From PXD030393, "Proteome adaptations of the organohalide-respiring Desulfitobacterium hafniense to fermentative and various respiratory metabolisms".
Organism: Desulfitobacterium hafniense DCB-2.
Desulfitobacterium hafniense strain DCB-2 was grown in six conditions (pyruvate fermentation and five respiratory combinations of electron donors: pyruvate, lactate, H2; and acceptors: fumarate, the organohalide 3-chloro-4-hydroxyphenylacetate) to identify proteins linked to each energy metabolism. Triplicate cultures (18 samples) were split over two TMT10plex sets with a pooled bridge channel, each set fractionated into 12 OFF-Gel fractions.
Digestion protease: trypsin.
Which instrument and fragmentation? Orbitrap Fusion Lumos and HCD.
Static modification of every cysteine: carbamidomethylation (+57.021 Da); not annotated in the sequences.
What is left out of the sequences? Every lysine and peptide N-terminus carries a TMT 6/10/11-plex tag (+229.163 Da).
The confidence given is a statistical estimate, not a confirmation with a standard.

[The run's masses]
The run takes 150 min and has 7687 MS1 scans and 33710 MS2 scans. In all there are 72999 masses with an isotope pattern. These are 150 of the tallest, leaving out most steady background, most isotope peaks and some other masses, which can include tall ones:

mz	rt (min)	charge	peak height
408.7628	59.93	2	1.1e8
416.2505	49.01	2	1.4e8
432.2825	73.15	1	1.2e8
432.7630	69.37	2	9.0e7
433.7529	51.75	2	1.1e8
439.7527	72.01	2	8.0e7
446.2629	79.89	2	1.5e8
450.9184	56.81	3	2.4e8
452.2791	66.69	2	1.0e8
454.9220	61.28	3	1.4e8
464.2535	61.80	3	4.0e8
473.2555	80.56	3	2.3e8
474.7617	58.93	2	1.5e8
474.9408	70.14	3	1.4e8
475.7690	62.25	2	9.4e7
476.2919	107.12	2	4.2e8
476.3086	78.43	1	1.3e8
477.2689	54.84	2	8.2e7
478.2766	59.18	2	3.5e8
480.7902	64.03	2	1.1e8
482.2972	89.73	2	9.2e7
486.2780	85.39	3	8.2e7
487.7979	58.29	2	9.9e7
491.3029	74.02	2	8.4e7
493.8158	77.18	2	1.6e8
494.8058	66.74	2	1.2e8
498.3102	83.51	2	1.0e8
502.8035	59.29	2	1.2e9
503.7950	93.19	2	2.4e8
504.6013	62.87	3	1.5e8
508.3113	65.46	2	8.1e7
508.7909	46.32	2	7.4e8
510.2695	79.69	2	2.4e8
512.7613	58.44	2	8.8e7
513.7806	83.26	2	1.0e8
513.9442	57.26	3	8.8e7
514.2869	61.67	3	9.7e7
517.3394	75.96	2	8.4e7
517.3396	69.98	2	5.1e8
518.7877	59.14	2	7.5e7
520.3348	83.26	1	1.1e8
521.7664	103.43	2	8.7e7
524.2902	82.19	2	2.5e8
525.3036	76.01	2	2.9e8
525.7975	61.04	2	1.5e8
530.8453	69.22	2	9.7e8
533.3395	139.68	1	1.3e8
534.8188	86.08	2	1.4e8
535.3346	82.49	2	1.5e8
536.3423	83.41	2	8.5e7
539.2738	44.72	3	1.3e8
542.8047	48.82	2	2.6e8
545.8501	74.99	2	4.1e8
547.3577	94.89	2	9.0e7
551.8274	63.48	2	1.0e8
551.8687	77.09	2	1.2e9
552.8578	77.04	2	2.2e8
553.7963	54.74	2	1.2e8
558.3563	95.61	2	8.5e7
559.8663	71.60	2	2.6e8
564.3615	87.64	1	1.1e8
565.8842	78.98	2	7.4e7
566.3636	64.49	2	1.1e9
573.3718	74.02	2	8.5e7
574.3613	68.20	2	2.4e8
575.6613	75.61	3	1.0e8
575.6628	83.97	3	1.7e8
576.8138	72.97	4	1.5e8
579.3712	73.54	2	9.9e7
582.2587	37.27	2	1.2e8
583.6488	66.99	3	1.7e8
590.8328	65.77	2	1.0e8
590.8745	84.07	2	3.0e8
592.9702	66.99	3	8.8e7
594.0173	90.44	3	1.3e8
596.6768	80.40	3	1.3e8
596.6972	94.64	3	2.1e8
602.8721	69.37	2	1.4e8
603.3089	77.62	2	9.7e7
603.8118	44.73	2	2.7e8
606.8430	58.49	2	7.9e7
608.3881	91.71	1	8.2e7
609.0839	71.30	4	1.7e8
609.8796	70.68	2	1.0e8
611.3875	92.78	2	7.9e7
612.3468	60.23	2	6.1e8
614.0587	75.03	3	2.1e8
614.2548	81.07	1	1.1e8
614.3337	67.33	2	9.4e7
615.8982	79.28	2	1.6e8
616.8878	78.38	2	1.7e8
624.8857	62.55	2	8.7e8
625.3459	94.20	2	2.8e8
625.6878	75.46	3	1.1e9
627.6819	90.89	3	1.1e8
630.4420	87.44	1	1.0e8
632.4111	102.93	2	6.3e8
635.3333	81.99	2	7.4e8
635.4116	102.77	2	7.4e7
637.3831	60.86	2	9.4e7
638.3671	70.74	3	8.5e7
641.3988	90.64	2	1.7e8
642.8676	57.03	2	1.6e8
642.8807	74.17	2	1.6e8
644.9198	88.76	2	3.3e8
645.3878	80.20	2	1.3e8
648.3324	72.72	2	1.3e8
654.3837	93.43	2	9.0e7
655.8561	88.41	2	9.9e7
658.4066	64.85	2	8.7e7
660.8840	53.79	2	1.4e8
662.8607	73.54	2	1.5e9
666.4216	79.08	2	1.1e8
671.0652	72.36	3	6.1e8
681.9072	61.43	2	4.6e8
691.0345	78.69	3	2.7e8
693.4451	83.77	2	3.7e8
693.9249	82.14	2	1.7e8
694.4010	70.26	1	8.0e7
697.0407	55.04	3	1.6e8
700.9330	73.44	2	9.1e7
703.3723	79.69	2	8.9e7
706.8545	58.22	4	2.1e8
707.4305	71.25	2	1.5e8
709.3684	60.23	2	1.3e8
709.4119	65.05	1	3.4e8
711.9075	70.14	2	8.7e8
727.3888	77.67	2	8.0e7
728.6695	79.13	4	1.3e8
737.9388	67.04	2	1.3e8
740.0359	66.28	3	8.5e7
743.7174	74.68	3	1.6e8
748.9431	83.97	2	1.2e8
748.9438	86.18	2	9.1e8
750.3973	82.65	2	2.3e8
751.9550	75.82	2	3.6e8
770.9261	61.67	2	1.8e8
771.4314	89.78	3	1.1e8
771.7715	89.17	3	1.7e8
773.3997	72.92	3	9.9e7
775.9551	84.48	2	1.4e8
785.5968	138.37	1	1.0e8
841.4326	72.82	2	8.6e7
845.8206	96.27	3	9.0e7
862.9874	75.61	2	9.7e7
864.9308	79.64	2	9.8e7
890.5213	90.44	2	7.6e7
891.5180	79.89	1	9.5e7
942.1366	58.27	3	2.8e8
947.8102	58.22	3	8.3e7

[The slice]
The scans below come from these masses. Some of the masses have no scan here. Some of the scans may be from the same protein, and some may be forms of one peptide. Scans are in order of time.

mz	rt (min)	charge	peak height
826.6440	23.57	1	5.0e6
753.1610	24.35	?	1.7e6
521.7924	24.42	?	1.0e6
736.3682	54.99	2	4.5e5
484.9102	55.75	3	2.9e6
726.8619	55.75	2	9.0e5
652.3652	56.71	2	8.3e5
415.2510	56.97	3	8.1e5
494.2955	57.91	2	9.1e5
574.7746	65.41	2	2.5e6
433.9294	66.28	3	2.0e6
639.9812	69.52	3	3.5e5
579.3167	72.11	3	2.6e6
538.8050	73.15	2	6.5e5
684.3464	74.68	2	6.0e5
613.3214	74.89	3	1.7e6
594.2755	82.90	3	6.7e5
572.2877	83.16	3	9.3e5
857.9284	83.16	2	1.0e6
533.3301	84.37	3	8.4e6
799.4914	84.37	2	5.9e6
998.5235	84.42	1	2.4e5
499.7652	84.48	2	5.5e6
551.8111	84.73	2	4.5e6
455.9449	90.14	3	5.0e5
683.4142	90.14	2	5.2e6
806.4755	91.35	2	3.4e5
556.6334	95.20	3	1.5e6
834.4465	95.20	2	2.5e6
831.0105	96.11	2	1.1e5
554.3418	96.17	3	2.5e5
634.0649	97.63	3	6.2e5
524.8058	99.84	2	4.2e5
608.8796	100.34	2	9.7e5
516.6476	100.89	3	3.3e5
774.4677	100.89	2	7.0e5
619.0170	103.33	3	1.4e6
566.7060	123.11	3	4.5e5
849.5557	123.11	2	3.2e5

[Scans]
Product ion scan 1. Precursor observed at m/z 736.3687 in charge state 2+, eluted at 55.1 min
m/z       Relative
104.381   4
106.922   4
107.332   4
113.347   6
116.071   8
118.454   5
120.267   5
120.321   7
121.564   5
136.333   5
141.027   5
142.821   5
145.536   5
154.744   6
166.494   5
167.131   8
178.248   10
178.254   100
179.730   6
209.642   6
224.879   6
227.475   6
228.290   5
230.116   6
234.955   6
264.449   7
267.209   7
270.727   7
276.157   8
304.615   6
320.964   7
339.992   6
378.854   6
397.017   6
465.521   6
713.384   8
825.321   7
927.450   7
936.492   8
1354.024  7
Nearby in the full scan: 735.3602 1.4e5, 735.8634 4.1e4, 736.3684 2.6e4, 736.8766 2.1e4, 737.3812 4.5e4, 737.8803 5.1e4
Marked peaks: none made
Shortlist: unassigned

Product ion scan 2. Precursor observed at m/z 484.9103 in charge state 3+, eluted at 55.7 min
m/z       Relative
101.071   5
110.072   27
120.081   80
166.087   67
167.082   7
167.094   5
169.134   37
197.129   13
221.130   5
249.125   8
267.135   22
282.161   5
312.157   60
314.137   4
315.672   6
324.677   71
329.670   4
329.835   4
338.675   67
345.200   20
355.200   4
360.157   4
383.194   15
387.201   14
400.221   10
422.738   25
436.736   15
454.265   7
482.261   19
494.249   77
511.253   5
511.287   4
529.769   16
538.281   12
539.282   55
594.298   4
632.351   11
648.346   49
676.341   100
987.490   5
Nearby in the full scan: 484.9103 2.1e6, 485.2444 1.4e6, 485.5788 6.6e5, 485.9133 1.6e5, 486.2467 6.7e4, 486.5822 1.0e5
Marked peaks: y1 166.087 | y2 267.135 | b1 345.200 | b2 482.261 | b3 539.282 | b4 676.341 | b4^2 338.675 | b5^2 387.201 | b6^2 436.736 | b7 987.490 | b7^2 494.249 | b8^2 529.769 | y2-18 249.125 | b4-18^2 329.670 | a2 454.265 | a3 511.287 | a4 648.346 | int(PV-28) 169.134 | int(PV) 197.129 | int(PVD) 312.157 | int(PVDA) 383.194 | int(PVDAQ) 511.253 | Q immonium 101.071 | H immonium 110.072 | F immonium 120.081
Shortlist: {"DHGHPVDAQTF": "near certain, 99%"}
Source protein: Transcriptional regulator, MerR family (Dhaf_1962, B8FR87)

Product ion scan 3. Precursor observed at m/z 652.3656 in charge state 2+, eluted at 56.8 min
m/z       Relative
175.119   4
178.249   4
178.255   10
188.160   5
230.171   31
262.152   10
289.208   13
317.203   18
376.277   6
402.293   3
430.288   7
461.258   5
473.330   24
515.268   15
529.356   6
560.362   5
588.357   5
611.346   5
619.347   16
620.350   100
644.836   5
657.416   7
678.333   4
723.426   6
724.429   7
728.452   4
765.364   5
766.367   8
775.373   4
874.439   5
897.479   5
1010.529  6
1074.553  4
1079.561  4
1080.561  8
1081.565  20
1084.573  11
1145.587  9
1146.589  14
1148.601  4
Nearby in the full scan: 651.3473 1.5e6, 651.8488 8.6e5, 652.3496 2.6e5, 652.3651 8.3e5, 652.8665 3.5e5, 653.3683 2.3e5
Marked peaks: y1 175.119 | y2 262.152 | y7 775.373 | y8 874.439 | b1 317.203 | b2 430.288 | b3 529.356 | b4 657.416 | b5 728.452 | a1 289.208 | a2 402.293 | intact tag 230.171
Shortlist: {"SIVQANAESR": "near certain, 99%"}
Source protein: Uncharacterized protein (Dhaf_3429, B8FPL5)

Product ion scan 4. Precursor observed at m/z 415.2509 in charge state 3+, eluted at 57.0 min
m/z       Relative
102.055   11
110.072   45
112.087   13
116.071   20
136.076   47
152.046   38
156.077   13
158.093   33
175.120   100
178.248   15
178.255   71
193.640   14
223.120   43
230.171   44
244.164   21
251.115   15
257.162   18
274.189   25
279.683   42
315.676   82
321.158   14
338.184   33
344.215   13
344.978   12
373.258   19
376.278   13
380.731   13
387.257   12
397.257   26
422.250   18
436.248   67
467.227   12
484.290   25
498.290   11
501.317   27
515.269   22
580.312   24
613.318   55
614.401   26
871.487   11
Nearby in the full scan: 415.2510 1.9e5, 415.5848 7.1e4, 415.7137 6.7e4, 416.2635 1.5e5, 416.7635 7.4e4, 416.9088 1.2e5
Marked peaks: y1 175.120 | y2 274.189 | y3 373.258 | y4 501.317 | y5 614.401 | b1^2 193.640 | b3^2 315.676 | b5 871.487 | b5^2 436.248 | y1-17 158.093 | y2-17 257.162 | y4-17 484.290 | b2-17 498.290 | b3-17 613.318 | E immonium 102.055 | R-17 immonium 112.087 | intact tag 230.171
Shortlist: {"REDLQVVR": "near certain, 99%"}
Source protein: L-threonine dehydratase (ilvA, B8FYH6)

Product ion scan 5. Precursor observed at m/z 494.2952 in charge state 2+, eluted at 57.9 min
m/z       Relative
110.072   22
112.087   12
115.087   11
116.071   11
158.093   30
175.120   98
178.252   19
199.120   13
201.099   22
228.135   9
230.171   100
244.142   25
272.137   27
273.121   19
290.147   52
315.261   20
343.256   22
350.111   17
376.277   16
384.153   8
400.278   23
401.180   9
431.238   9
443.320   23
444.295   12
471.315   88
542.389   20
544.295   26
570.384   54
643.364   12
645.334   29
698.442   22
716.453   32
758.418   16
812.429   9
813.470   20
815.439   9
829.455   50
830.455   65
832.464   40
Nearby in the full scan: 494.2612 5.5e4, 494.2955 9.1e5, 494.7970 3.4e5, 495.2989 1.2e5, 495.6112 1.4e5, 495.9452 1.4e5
Marked peaks: y1 175.120 | y4 444.295 | b3 544.295 | b4 643.364 | b6 813.470 | y1-17 158.093 | R-17 immonium 112.087 | intact tag 230.171
Shortlist: {"AENVVAR": "long shot, 30%", "something else": "likely, 70%"}
Source protein: Proton-translocating NADH-quinone oxidoreductase, chain L (Dhaf_3743, B8FRJ9), if the peptide is right

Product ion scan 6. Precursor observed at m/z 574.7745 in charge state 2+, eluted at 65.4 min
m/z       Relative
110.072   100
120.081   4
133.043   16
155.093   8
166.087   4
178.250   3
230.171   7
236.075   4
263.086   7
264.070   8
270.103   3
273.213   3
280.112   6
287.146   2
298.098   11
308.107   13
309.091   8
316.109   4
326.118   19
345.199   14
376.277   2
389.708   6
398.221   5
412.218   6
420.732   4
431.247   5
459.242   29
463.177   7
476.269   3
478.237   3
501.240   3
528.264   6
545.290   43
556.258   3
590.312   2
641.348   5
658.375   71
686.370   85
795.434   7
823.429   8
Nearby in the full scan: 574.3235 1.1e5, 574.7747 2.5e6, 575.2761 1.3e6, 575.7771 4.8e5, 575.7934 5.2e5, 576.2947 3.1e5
Marked peaks: y1 166.087 | y2 326.118 | y3 463.177 | b1 345.199 | b2 459.242 | b4 686.370 | b5 823.429 | b5^2 412.218 | y2-18 308.107 | b3-17 556.258 | a2 431.247 | a3 545.290 | a4 658.375 | a5 795.434 | int(HC-28) 270.103 | int(HC) 298.098 | H immonium 110.072 | F immonium 120.081 | C(cam) immonium 133.043 | intact tag 230.171
Shortlist: {"DNNLHCF": "very likely, 95%"}
Source protein: Transcriptional regulator, XRE family (Dhaf_1696, B8FPS8)

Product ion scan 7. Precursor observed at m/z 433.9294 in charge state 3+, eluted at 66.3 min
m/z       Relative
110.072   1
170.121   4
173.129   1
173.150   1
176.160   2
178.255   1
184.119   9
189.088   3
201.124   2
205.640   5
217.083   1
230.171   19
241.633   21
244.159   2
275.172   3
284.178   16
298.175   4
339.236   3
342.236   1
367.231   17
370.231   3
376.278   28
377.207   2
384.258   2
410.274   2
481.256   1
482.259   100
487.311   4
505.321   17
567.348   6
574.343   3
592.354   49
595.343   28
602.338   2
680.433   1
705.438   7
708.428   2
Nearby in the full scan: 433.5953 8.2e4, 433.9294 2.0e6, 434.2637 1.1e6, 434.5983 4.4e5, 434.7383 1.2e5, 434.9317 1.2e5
Marked peaks: y1 376.278 | y2 505.321 | y3 592.354 | y4 705.438 | b1 367.231 | b1^2 184.119 | b2 482.259 | b2^2 241.633 | b3 595.343 | b3^2 298.175 | b4 708.428 | y2-18 487.311 | y2-18^2 244.159 | y3-18 574.343 | a1 339.236 | a3 567.348 | a4 680.433 | int(LS-28) 173.129 | int(SE-28) 189.088 | int(LS) 201.124 | int(SE) 217.083 | H immonium 110.072 | intact tag 230.171
Shortlist: {"HDLLSEK": "near certain, 99%"}
Source protein: L-threonine dehydratase (ilvA, B8FYH6)

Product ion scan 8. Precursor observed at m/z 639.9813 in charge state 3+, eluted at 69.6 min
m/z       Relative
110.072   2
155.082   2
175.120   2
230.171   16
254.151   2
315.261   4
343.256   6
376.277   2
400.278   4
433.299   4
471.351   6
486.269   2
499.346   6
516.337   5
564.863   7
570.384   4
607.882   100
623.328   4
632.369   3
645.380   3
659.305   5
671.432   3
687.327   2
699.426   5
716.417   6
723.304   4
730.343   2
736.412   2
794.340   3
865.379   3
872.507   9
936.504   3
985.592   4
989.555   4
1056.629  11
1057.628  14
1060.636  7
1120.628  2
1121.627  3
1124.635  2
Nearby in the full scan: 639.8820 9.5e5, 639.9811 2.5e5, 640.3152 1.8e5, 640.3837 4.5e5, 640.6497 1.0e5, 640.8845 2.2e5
Marked peaks: y1 175.120 | y5 687.327 | b4 723.304 | b5 794.340 | b6 865.379 | y4-64 486.269 | y5-64 623.328 | y6-64 736.412 | y9-64 989.555 | b4-64 659.305 | b5-64 730.343 | H immonium 110.072 | intact tag 230.171
Shortlist: {"AM[+15.9949]CDAAPGVIHLM[+15.9949]DR": "very likely, 90%"}
Source protein: succinate dehydrogenase (Dhaf_0744, B8FW22)

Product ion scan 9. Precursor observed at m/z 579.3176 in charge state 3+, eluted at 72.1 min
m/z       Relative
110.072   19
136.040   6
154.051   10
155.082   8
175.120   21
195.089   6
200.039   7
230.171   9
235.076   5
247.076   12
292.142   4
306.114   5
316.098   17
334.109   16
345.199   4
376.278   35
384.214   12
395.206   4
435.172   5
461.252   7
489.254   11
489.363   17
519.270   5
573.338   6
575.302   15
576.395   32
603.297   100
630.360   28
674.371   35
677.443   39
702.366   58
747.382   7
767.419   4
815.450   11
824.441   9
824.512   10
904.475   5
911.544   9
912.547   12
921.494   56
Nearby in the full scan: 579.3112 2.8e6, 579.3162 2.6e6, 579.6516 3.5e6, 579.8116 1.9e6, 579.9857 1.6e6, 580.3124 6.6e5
Marked peaks: y1 175.120 | y5 573.338 | y6 630.360 | y7 767.419 | y7^2 384.214 | y8 824.441 | y9 921.494 | y9^2 461.252 | b1 345.199 | b3 489.254 | b4 603.297 | b5 702.366 | b6 815.450 | y9-17 904.475 | a4 575.302 | a5 674.371 | int(PG) 155.082 | int(GH) 195.089 | int(PGH) 292.142 | int(PGHGGI) 519.270 | H immonium 110.072 | intact tag 230.171
Shortlist: {"DSGNVIPGHGGILDR": "near certain, 99%"}
Source protein: Phosphatidate cytidylyltransferase (Dhaf_3704, B8FR33)

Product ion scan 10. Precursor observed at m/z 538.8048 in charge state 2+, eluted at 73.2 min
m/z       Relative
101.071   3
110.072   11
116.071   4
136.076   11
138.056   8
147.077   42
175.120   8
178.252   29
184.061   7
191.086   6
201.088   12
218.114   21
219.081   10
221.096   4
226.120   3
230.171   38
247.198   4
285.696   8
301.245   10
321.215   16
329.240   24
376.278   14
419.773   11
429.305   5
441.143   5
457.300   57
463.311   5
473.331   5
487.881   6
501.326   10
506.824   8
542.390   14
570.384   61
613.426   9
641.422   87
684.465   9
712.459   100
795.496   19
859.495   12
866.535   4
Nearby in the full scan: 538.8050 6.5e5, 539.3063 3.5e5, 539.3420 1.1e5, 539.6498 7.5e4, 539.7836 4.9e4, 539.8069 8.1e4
Marked peaks: y1 147.077 | y2 218.114 | b1 329.240 | b2 457.300 | b3 570.384 | b4 641.422 | b5 712.459 | b6 859.495 | y2-17 201.088 | b6-64 795.496 | b7-64 866.535 | a1 301.245 | a2 429.305 | a3 542.390 | a4 613.426 | a5 684.465 | int(AM[+15.9949]-28) 191.086 | int(AM[+15.9949]) 219.081 | Q immonium 101.071 | intact tag 230.171
Shortlist: {"VQLAAM[+15.9949]AQ": "near certain, 99%"}
Source protein: Adenosylhomocysteinase (ahcY, B8G010)

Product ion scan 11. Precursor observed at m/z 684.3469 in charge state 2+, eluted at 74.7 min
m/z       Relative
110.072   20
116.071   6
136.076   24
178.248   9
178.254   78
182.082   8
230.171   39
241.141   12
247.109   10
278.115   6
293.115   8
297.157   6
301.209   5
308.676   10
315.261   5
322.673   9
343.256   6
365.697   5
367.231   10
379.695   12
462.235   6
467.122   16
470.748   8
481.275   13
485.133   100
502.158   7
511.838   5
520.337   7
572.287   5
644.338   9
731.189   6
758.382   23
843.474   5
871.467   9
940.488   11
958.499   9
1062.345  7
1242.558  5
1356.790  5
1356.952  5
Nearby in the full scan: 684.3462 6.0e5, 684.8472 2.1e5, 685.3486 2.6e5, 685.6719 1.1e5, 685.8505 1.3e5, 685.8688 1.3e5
Marked peaks: y1 182.082 | b1 367.231 | b2 481.275 | b3 644.338 | b4 758.382 | b4^2 379.695 | b5 871.467 | b6 958.499 | y2-18 293.115 | b6-18 940.488 | b6-18^2 470.748 | a5 843.474 | H immonium 110.072 | Y immonium 136.076 | intact tag 230.171
Shortlist: {"HNYNLSVEY": "near certain, 99%"}
Source protein: Methyltransferase type 12 (Dhaf_4464, B8FVR5)

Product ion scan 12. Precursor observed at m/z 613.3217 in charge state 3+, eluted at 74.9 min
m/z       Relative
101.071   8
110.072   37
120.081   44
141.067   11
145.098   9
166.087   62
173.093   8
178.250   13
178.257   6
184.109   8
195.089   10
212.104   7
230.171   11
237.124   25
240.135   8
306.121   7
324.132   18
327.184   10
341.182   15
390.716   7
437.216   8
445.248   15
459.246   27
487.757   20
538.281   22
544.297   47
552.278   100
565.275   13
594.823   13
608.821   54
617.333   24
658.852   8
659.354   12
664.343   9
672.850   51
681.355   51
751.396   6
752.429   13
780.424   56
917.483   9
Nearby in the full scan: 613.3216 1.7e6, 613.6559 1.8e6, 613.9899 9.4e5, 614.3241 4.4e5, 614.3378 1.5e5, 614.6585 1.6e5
Marked peaks: y1 166.087 | y2 237.124 | b3 544.297 | b4 681.355 | b4^2 341.182 | b5 780.424 | b5^2 390.716 | b6 917.483 | b6^2 459.246 | b7^2 487.757 | b8^2 552.278 | b9^2 608.821 | b10^2 672.850 | b10-17^2 664.343 | a5 752.429 | int(TA-28) 145.098 | int(TA) 173.093 | int(HG) 195.089 | int(HGE-18) 306.121 | int(HGE) 324.132 | int(HGEL) 437.216 | Q immonium 101.071 | H immonium 110.072 | F immonium 120.081 | intact tag 230.171
Shortlist: {"AQDHVHGELQVGTAF": "near certain, 99%"}
Source protein: Cobalt-precorrin-5B C(1)-methyltransferase (cbiD, Q24Q31)

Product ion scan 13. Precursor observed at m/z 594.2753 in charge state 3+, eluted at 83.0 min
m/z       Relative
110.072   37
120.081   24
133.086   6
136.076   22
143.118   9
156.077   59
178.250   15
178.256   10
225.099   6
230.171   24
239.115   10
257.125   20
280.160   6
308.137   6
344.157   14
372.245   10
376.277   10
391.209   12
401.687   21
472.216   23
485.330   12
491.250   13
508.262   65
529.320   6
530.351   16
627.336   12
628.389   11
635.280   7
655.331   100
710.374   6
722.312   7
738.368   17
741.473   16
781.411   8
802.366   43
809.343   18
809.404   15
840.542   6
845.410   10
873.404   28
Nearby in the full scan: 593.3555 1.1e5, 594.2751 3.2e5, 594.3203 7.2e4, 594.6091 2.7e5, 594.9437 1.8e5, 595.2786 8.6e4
Marked peaks: y1 156.077 | y2 257.125 | y3 344.157 | y5 472.216 | y6 635.280 | y7 722.312 | y8 809.343 | b2 508.262 | b3 655.331 | b4 802.366 | b5 873.404 | y2-18 239.115 | b4-64 738.368 | b5-64 809.404 | a3 627.336 | a5 845.410 | H immonium 110.072 | F immonium 120.081 | Y immonium 136.076 | intact tag 230.171
Shortlist: {"YDFM[+15.9949]AVSSYGASTH": "near certain, 99%"}
Source protein: Hypoxanthine phosphoribosyltransferase (Dhaf_1437, B8FNW6)

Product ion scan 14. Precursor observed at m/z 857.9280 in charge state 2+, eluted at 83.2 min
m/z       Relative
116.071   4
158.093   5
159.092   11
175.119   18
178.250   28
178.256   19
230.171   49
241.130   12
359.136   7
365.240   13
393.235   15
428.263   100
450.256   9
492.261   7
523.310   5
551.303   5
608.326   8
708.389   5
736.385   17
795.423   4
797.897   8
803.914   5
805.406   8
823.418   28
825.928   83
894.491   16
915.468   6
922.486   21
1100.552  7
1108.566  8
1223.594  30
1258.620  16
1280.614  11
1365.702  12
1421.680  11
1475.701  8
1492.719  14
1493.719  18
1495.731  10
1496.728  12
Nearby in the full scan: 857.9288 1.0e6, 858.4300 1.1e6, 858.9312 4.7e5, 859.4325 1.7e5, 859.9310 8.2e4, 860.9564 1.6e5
Marked peaks: y1 175.119 | y4 492.261 | b1 393.235 | b2 450.256 | b3 551.303 | b4 608.326 | b5 736.385 | b6 823.418 | b7 922.486 | b8 1108.566 | b9 1223.594 | b10 1280.614 | y1-17 158.093 | y4-64 428.263 | y8-64 915.468 | y10-64 1100.552 | y12-64 1258.620 | b6-18 805.406 | a1 365.240 | a3 523.310 | a5 708.389 | a6 795.423 | a7 894.491 | prec-64^2 825.928 | int(WDG) 359.136 | W immonium 159.092 | intact tag 230.171
Shortlist: {"YGTGQSVWDGIM[+15.9949]R": "near certain, 99%"}
Source protein: Adenosylhomocysteinase (ahcY, B8G010)

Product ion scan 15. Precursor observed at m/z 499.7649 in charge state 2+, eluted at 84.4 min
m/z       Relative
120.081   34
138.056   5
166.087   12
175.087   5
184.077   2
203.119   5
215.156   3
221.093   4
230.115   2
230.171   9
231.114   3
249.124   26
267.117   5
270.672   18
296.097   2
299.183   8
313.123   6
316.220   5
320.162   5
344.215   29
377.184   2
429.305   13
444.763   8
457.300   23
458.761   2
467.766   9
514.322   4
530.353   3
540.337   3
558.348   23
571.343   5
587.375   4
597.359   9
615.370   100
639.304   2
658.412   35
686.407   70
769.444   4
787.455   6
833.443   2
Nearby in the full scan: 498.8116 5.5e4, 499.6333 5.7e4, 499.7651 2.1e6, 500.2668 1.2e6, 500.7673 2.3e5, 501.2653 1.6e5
Marked peaks: y1 166.087 | y2 313.123 | b1 344.215 | b2 457.300 | b3 558.348 | b4 615.370 | b5 686.407 | b6 833.443 | y2-64 249.124 | y3-64 320.162 | y4-64 377.184 | b3-18 540.337 | b4-18 597.359 | b6-64 769.444 | a1 316.220 | a2 429.305 | a3 530.353 | a4 587.375 | a5 658.412 | prec-64^2 467.766 | int(TGA) 230.115 | F immonium 120.081 | intact tag 230.171
Shortlist: {"NITGAM[+15.9949]F": "near certain, 99%"}
Source protein: Corrinoid protein DSY3155 (DSY3155, Q24SP8)

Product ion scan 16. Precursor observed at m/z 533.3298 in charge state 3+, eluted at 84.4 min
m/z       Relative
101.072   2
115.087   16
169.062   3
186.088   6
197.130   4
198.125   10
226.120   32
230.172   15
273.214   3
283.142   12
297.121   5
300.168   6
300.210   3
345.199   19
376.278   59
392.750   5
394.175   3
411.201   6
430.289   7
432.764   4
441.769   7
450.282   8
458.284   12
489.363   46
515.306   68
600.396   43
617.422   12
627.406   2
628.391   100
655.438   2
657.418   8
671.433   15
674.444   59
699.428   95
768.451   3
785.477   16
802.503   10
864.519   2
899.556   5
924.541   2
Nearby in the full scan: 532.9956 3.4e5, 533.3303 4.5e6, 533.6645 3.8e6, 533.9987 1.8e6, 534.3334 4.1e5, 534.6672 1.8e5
Marked peaks: y1 376.278 | y2 489.363 | y3 617.422 | y4 674.444 | y5 802.503 | y6 899.556 | y6^2 450.282 | b1 345.199 | b2 458.284 | b3 515.306 | b4 628.391 | b5 699.428 | b7 924.541 | y3-17 600.396 | y4-17 657.418 | y5-17 785.477 | y6-17^2 441.769 | a2 430.289 | a5 671.433 | int(QG) 186.088 | int(PQ-28) 198.125 | int(PQ) 226.120 | int(PQG) 283.142 | int(PQGQ) 411.201 | Q immonium 101.072 | intact tag 230.172
Shortlist: {"DIGLAPQGQLK": "near certain, 99%"}
Source protein: Adenosylhomocysteinase (ahcY, B8G010)

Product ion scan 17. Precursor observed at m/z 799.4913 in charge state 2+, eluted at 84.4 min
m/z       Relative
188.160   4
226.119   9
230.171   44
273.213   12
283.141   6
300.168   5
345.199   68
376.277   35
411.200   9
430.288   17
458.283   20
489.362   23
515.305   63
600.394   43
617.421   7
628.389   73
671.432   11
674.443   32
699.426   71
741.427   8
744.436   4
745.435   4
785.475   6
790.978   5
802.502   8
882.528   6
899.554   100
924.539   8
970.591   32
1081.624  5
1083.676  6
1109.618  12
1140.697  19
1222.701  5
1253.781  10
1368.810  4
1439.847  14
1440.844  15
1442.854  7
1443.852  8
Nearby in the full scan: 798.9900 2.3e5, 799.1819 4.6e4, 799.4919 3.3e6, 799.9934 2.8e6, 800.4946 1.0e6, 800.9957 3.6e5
The same neutral mass as scan 16, at another charge and at about the same time. Recurring here: scan 16's b5, b7, y1, y2, y3, y4, y5 and y6.
Marked peaks: y1 376.277 | y2 489.362 | y3 617.421 | y4 674.443 | y5 802.502 | y6 899.554 | y7 970.591 | y8 1083.676 | y9 1140.697 | y10 1253.781 | b1 345.199 | b2 458.283 | b3 515.305 | b4 628.389 | b5 699.426 | b7 924.539 | b9 1109.618 | b10 1222.701 | y3-17 600.394 | y5-17 785.475 | y6-17 882.528 | a2 430.288 | a5 671.432 | a9 1081.624 | prec-17^2 790.978 | int(PQ) 226.119 | int(PQG) 283.141 | int(PQGQ) 411.200 | intact tag 230.171
Shortlist: {"DIGLAPQGQLK": "near certain, 99%"}
Source protein: Adenosylhomocysteinase (ahcY, B8G010)

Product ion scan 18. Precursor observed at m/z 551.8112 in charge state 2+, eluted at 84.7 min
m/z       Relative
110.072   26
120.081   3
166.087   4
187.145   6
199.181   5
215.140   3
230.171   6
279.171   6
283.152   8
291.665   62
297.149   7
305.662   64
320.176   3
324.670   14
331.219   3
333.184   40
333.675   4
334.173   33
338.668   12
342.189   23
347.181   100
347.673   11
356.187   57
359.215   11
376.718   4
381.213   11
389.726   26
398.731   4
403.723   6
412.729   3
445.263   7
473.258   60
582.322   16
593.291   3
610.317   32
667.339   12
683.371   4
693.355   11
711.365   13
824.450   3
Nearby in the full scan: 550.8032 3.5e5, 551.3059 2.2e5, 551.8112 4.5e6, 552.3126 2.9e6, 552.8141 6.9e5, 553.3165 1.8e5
Marked peaks: y1 166.087 | y2 279.171 | b1 359.215 | b2 473.258 | b3 610.317 | b4 711.365 | b4^2 356.187 | b5 824.450 | b5^2 412.729 | b3-17 593.291 | b4-18 693.355 | b4-18^2 347.181 | b4-17^2 347.673 | b5-18^2 403.723 | a1 331.219 | a2 445.263 | a3 582.322 | a4 683.371 | int(TI-28) 187.145 | int(TI) 215.140 | H immonium 110.072 | F immonium 120.081 | intact tag 230.171
Shortlist: {"ENHTILF": "near certain, 98%"}
Source protein: Transcriptional regulator, XRE family (Dhaf_1696, B8FPS8)

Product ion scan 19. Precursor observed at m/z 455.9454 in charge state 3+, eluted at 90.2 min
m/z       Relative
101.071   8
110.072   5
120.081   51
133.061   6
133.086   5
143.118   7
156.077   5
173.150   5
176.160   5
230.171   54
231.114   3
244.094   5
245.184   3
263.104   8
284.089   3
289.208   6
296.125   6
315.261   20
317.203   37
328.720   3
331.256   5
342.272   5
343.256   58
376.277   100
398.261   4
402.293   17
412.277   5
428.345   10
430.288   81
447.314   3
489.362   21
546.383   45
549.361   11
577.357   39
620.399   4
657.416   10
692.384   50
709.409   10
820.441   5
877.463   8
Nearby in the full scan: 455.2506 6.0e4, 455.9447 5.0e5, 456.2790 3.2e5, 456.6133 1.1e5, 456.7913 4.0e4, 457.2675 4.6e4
Marked peaks: y1 376.277 | y2 489.362 | y2^2 245.184 | y3 546.383 | b1 317.203 | b2 430.288 | b3 577.357 | b4 692.384 | b5 820.441 | b6 877.463 | y4-17 657.416 | b2-18 412.277 | a1 289.208 | a2 402.293 | a3 549.361 | int(DQ) 244.094 | int(FD) 263.104 | Q immonium 101.071 | F immonium 120.081 | intact tag 230.171
Shortlist: {"SLFDQGLK": "near certain, 99%"}
Source protein: L-threonine dehydratase (ilvA, B8FYH6)

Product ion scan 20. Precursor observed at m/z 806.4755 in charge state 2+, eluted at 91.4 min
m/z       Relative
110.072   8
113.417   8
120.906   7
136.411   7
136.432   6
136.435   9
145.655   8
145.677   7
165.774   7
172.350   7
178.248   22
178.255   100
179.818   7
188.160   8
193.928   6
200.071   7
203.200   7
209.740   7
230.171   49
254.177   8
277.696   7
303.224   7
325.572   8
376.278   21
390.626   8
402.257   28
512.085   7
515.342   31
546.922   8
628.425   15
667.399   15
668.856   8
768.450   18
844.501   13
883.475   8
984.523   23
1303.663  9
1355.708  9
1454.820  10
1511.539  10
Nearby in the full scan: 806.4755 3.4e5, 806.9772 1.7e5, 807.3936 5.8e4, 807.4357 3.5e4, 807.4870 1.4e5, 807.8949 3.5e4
Marked peaks: y1 376.278 | y4 667.399 | y5 768.450 | y6 883.475 | y7 984.523 | b2 402.257 | b3 515.342 | b4 628.425 | b6 844.501 | a1 303.224 | intact tag 230.171
Shortlist: {"TALLTDTGSFK": "near certain, 99%"}
Source protein: Phosphoesterase RecJ domain protein (Dhaf_3674, B8FR04)

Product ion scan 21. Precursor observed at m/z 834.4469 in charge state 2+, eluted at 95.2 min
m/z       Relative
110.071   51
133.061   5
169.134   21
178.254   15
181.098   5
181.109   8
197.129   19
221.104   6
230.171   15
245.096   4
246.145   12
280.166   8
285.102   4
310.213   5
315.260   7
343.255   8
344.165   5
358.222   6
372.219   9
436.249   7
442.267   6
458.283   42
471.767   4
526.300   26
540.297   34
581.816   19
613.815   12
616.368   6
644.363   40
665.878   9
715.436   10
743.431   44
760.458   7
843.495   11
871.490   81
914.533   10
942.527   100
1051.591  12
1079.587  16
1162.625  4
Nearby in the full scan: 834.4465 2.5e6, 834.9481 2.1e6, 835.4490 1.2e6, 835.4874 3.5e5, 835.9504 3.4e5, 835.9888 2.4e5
Marked peaks: y1 133.061 | y2 246.145 | y4 442.267 | b1 343.255 | b2 458.283 | b3 644.363 | b4 743.431 | b5 871.490 | b6 942.527 | b7 1079.587 | b7^2 540.297 | b8^2 613.815 | b8-64 1162.625 | a1 315.260 | a3 616.368 | a4 715.436 | a5 843.495 | a6 914.533 | a7 1051.591 | int(PV-28) 169.134 | int(PV) 197.129 | int(M[+15.9949]P) 245.096 | int(HM[+15.9949]) 285.102 | int(PVL) 310.213 | int(M[+15.9949]PV) 344.165 | H immonium 110.071 | intact tag 230.171
Shortlist: {"IDWVQAHM[+15.9949]PVLN": "near certain, 99%"}
Source protein: Adenosylhomocysteinase (ahcY, B8G010)

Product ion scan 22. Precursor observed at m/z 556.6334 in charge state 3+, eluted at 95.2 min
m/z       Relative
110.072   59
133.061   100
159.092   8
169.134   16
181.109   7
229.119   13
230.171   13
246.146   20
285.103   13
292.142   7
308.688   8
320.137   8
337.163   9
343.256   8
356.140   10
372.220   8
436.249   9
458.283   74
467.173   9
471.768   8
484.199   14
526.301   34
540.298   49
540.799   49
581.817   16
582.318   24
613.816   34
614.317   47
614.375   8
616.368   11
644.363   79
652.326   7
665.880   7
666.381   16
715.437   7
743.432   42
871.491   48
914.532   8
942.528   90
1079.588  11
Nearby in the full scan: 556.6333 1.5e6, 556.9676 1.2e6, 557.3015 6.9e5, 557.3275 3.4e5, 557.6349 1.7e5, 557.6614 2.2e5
The same neutral mass as scan 21, at another charge and at about the same time. Recurring here: that scan's b4, b5, b6, b7, b7^2, b8^2, y1 and y2.
Marked peaks: y1 133.061 | y2 246.146 | b1 343.256 | b2 458.283 | b3 644.363 | b4 743.432 | b5 871.491 | b6 942.528 | b7 1079.588 | b7^2 540.298 | b8^2 613.816 | y2-17 229.119 | a3 616.368 | a4 715.437 | a6 914.532 | int(HM[+15.9949]) 285.103 | int(QAH) 337.163 | int(AHM[+15.9949]) 356.140 | int(QAHM[+15.9949]) 484.199 | H immonium 110.072 | W immonium 159.092 | intact tag 230.171 | b7^2 iso1 540.799 | b8^2 iso1 614.317
Shortlist: {"IDWVQAHM[+15.9949]PVLN": "near certain, 98%"}
Source protein: Adenosylhomocysteinase (ahcY, B8G010)

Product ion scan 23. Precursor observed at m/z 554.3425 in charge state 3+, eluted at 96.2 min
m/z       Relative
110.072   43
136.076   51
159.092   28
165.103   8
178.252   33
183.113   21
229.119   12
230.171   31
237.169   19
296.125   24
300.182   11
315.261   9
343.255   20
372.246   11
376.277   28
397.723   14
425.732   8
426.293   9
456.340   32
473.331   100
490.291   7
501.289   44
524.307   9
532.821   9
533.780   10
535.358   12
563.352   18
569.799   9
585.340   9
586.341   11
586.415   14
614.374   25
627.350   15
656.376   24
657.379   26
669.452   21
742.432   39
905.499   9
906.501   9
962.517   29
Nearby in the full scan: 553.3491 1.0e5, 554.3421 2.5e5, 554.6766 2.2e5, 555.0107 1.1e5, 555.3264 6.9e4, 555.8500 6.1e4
Marked peaks: y1 376.277 | y2 473.331 | y2^2 237.169 | y3 586.415 | b2 372.246 | b3 501.289 | b4 614.374 | b5 742.432 | b6 905.499 | b7 962.517 | Y immonium 136.076 | intact tag 230.171 | b6 iso1 906.501
Shortlist: {"AAELQYGILPK": "near certain, 99%"}
Source protein: Chaperone protein ClpB (clpB, B8FXB9)

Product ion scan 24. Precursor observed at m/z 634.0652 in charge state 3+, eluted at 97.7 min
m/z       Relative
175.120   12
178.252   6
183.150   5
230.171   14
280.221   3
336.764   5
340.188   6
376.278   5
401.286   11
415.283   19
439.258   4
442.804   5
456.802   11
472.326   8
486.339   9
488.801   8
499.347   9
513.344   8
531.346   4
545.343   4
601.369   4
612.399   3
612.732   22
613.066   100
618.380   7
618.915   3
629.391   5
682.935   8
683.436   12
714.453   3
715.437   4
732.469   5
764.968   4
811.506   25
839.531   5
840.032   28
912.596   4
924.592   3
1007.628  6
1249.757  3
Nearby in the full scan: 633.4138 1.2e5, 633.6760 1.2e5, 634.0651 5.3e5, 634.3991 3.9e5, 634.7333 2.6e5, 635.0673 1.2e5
Marked peaks: y1 175.120 | y4 472.326 | y5 601.369 | y6 714.453 | y7 811.506 | y8 924.592 | b3^2 415.283 | b4^2 488.801 | b5^2 545.343 | y9-64 1007.628 | y11-64 1249.757 | b4-64 912.596 | prec-64^3 612.732 | int(PLE) 340.188 | int(PLEV) 439.258 | intact tag 230.171
Shortlist: {"KLEM[+15.9949]IPLEVVVR": "near certain, 99%"}
Source protein: Phosphoribosylaminoimidazole-succinocarboxamide synthase (purC, B8FP01)

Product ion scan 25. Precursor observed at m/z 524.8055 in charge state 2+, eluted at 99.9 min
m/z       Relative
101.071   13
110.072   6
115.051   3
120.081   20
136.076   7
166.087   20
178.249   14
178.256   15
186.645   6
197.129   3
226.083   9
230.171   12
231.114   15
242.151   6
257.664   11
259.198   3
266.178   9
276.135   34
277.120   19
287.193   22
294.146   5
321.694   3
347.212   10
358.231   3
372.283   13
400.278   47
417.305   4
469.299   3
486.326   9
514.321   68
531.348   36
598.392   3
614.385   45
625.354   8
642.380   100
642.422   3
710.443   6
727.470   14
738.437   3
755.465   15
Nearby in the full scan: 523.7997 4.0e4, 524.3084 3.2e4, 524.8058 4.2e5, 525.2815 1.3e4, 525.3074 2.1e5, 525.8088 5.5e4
Marked peaks: y1 166.087 | y2 294.146 | b1 287.193 | b2 400.278 | b3 514.321 | b4 642.380 | b5 755.465 | y2-18 276.135 | y2-17 277.120 | b4-17 625.354 | b5-17 738.437 | a1 259.198 | a2 372.283 | a3 486.326 | a4 614.385 | a5 727.470 | int(QL) 242.151 | Q immonium 101.071 | F immonium 120.081 | intact tag 230.171
Shortlist: {"GLNQLQF": "near certain, 99%"}
Source protein: Phosphoesterase RecJ domain protein (Dhaf_3674, B8FR04)

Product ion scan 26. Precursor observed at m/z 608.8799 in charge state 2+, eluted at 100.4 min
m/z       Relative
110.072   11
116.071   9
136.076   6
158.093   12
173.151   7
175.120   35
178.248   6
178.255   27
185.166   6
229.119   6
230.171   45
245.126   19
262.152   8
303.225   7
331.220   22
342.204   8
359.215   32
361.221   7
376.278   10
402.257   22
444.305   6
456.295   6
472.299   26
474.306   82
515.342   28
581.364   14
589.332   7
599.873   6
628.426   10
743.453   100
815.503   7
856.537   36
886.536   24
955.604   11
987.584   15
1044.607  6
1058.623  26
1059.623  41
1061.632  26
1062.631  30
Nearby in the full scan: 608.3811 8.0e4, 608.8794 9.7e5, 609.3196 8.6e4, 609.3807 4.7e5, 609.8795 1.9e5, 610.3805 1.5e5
Marked peaks: y1 175.120 | y2 262.152 | y3 361.221 | y4 474.306 | y5 589.332 | y7 815.503 | y8 886.536 | b1 331.220 | b2 402.257 | b3 515.342 | b4 628.426 | b5 743.453 | b6 856.537 | b7 955.604 | y1-17 158.093 | y2-17 245.126 | y4-18 456.295 | a1 303.225 | prec-18^2 599.873 | int(LD) 229.119 | int(LLD) 342.204 | intact tag 230.171
Shortlist: {"TALLDLVSR": "near certain, 99%"}
Source protein: DUF3893 domain-containing protein (Dhaf_0647, B8FVS6)

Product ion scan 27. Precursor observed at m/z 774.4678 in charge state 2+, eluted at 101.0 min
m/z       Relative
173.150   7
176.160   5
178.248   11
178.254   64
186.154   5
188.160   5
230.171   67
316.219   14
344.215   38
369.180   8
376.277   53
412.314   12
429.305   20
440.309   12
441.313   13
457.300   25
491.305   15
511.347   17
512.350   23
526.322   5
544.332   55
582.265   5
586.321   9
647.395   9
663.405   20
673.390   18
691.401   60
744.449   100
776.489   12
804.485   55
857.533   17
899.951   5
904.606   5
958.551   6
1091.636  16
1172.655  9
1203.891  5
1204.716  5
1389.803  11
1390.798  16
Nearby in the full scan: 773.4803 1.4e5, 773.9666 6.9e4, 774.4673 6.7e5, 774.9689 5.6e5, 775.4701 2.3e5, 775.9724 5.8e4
Marked peaks: y1 376.277 | y2 491.305 | y4 647.395 | y5 744.449 | y6 857.533 | y8 1091.636 | y9 1204.716 | b1 344.215 | b2 457.300 | b3 544.332 | b4 691.401 | b5 804.485 | b9 1172.655 | b3-18 526.322 | b4-18 673.390 | a1 316.219 | a2 429.305 | a4 663.405 | a5 776.489 | int(PGVD) 369.180 | intact tag 230.171
Shortlist: {"NLSFLPGVDK": "near certain, 99%"}
Source protein: Phosphoesterase RecJ domain protein (Dhaf_3674, B8FR04)

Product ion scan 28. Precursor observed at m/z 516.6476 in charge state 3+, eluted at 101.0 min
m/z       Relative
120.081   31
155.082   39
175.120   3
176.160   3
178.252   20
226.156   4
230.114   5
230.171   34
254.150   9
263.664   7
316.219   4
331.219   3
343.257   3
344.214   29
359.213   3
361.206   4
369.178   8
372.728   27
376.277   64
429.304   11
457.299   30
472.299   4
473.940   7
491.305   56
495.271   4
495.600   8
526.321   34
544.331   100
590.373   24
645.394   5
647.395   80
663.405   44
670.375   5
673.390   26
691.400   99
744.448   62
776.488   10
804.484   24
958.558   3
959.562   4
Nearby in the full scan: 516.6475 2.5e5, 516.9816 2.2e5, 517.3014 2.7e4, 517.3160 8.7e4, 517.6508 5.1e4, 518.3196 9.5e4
The same neutral mass as scan 27, at another charge and at about the same time. Shared peaks include that scan's b2, b3, b4, b5, y1, y2, y4 and y5.
Marked peaks: y1 376.277 | y2 491.305 | y3 590.373 | y4 647.395 | y5 744.448 | y5^2 372.728 | b1 344.214 | b2 457.299 | b3 544.331 | b4 691.400 | b5 804.484 | b7 958.558 | b3-18 526.321 | b4-18 673.390 | a1 316.219 | a2 429.304 | a4 663.405 | a5 776.488 | int(PG) 155.082 | int(PGV) 254.150 | int(PGVD) 369.178 | F immonium 120.081 | intact tag 230.171 | b7 iso1 959.562
Shortlist: {"NLSFLPGVDK": "near certain, 99%"}
Source protein: Phosphoesterase RecJ domain protein (Dhaf_3674, B8FR04)

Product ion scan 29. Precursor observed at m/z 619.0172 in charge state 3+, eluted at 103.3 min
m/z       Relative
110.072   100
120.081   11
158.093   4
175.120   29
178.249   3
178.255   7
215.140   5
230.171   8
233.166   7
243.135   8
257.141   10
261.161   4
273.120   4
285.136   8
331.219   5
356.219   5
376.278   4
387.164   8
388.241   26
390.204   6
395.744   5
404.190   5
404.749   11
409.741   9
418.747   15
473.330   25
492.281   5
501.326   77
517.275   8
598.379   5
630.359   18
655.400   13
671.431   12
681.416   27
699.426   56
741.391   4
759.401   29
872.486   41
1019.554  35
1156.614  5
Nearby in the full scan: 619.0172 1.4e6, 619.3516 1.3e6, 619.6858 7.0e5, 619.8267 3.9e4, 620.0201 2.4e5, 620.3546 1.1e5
Marked peaks: y1 175.120 | y3 404.190 | y4 517.275 | y5 630.359 | y6 759.401 | y7 872.486 | y8 1019.554 | y9 1156.614 | b1 331.219 | b2 388.241 | b3 501.326 | b4 598.379 | b5 699.426 | b6^2 418.747 | b7^2 492.281 | y1-17 158.093 | y2-17 273.120 | y3-17 387.164 | y6-18 741.391 | b5-18 681.416 | b6-18^2 409.741 | a3 473.330 | a5 671.431 | int(IE-28) 215.140 | int(FI-28) 233.166 | int(IE) 243.135 | int(HF-28) 257.141 | int(FI) 261.161 | int(HF) 285.136 | int(IEL) 356.219 | int(FIE) 390.204 | H immonium 110.072 | F immonium 120.081 | intact tag 230.171
Shortlist: {"TGIPTHFIELLNDR": "near certain, 99%"}
Source protein: Phosphoribosylaminoimidazole-succinocarboxamide synthase (purC, B8FP01)

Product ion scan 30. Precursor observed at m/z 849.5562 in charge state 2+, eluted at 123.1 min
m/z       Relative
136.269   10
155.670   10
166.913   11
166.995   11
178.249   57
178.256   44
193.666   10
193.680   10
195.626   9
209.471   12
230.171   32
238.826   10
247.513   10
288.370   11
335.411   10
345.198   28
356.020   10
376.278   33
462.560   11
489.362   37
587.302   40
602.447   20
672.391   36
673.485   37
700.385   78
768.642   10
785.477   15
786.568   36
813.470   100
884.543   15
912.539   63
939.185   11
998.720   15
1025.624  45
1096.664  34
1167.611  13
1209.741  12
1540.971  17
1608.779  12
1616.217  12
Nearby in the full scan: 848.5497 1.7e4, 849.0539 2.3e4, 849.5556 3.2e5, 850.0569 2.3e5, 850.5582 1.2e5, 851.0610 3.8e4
Marked peaks: y1 376.278 | y2 489.362 | y3 602.447 | y4 673.485 | y5 786.568 | y7 998.720 | b1 345.198 | b3 587.302 | b4 700.385 | b5 813.470 | b6 912.539 | b7 1025.624 | b8 1096.664 | b9 1209.741 | a4 672.391 | a5 785.477 | a6 884.543 | intact tag 230.171
Shortlist: {"DQNLLVLAILK": "near certain, 99%"}
Source protein: Hypoxanthine phosphoribosyltransferase (Dhaf_1437, B8FNW6)

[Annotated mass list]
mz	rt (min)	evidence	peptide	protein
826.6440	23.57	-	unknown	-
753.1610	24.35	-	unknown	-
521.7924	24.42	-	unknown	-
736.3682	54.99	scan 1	unknown	-
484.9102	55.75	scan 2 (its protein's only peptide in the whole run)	DHGHPVDAQTF	Transcriptional regulator, MerR family (B8FR87) (rests on one peptide)
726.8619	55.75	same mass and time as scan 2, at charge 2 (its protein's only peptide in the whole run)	DHGHPVDAQTF	Transcriptional regulator, MerR family (B8FR87) (rests on one peptide)
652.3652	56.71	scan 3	SIVQANAESR	Uncharacterized protein (B8FPL5)
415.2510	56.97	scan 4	REDLQVVR	ilvA
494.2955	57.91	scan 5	AENVVAR (only a guess)	Proton-translocating NADH-quinone oxidoreductase, chain L (B8FRJ9), if the peptide is right
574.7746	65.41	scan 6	DNNLHCF	Transcriptional regulator, XRE family (B8FPS8)
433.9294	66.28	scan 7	HDLLSEK	ilvA
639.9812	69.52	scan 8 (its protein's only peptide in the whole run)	AM[+15.9949]CDAAPGVIHLM[+15.9949]DR	succinate dehydrogenase (B8FW22) (rests on one peptide)
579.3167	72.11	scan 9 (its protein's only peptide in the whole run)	DSGNVIPGHGGILDR	Phosphatidate cytidylyltransferase (B8FR33) (rests on one peptide)
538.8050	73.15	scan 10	VQLAAM[+15.9949]AQ	ahcY
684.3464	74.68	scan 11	HNYNLSVEY	Methyltransferase type 12 (B8FVR5)
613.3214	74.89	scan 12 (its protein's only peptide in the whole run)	AQDHVHGELQVGTAF	cbiD (rests on one peptide)
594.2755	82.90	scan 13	YDFM[+15.9949]AVSSYGASTH	Hypoxanthine phosphoribosyltransferase (B8FNW6)
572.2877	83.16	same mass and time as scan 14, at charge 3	YGTGQSVWDGIM[+15.9949]R	ahcY
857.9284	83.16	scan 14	YGTGQSVWDGIM[+15.9949]R	ahcY
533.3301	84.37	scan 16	DIGLAPQGQLK	ahcY
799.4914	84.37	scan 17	DIGLAPQGQLK	ahcY
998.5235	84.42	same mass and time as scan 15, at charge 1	NITGAM[+15.9949]F	DSY3155
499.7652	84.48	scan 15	NITGAM[+15.9949]F	DSY3155
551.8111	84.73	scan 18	ENHTILF	Transcriptional regulator, XRE family (B8FPS8)
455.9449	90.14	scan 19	SLFDQGLK	ilvA
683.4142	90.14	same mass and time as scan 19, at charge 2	SLFDQGLK	ilvA
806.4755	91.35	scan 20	TALLTDTGSFK	Phosphoesterase RecJ domain protein (B8FR04)
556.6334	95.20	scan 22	IDWVQAHM[+15.9949]PVLN	ahcY
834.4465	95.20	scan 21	IDWVQAHM[+15.9949]PVLN	ahcY
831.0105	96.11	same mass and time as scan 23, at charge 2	AAELQYGILPK	clpB
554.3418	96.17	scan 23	AAELQYGILPK	clpB
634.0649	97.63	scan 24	KLEM[+15.9949]IPLEVVVR	purC
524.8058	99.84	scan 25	GLNQLQF	Phosphoesterase RecJ domain protein (B8FR04)
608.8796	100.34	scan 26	TALLDLVSR	DUF3893 domain-containing protein (B8FVS6)
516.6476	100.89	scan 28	NLSFLPGVDK	Phosphoesterase RecJ domain protein (B8FR04)
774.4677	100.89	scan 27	NLSFLPGVDK	Phosphoesterase RecJ domain protein (B8FR04)
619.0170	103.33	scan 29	TGIPTHFIELLNDR	purC
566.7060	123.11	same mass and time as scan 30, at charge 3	DQNLLVLAILK	Hypoxanthine phosphoribosyltransferase (B8FNW6)
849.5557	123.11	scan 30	DQNLLVLAILK	Hypoxanthine phosphoribosyltransferase (B8FNW6)

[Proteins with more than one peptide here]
- Scans 4, 7 and 19: 3 peptides of L-threonine dehydratase (ilvA, B8FYH6). These scans cover residues 28-34, 43-50 and 324-331 of its 415 residues.
- Scans 6 and 18: 2 peptides of Transcriptional regulator, XRE family (Dhaf_1696, B8FPS8). These scans cover residues 217-223 and 280-286 of its 371 residues.
- Scans 10, 14, 16, 17, 21 and 22: 4 peptides of Adenosylhomocysteinase (ahcY, B8G010). These scans cover residues 19-41, 198-210 and 314-321 of its 428 residues.
- Scans 13 and 30: 2 peptides of Hypoxanthine phosphoribosyltransferase (Dhaf_1437, B8FNW6). These scans cover residues 32-42 and 61-74 of its 181 residues.
- Scans 20, 25, 27 and 28: 3 peptides of Phosphoesterase RecJ domain protein (Dhaf_3674, B8FR04). These scans cover residues 60-69, 156-166 and 210-216 of its 326 residues.
- Scans 24 and 29: 2 peptides of Phosphoribosylaminoimidazole-succinocarboxamide synthase (purC, B8FP01). These scans cover residues 64-77 and 83-94 of its 238 residues.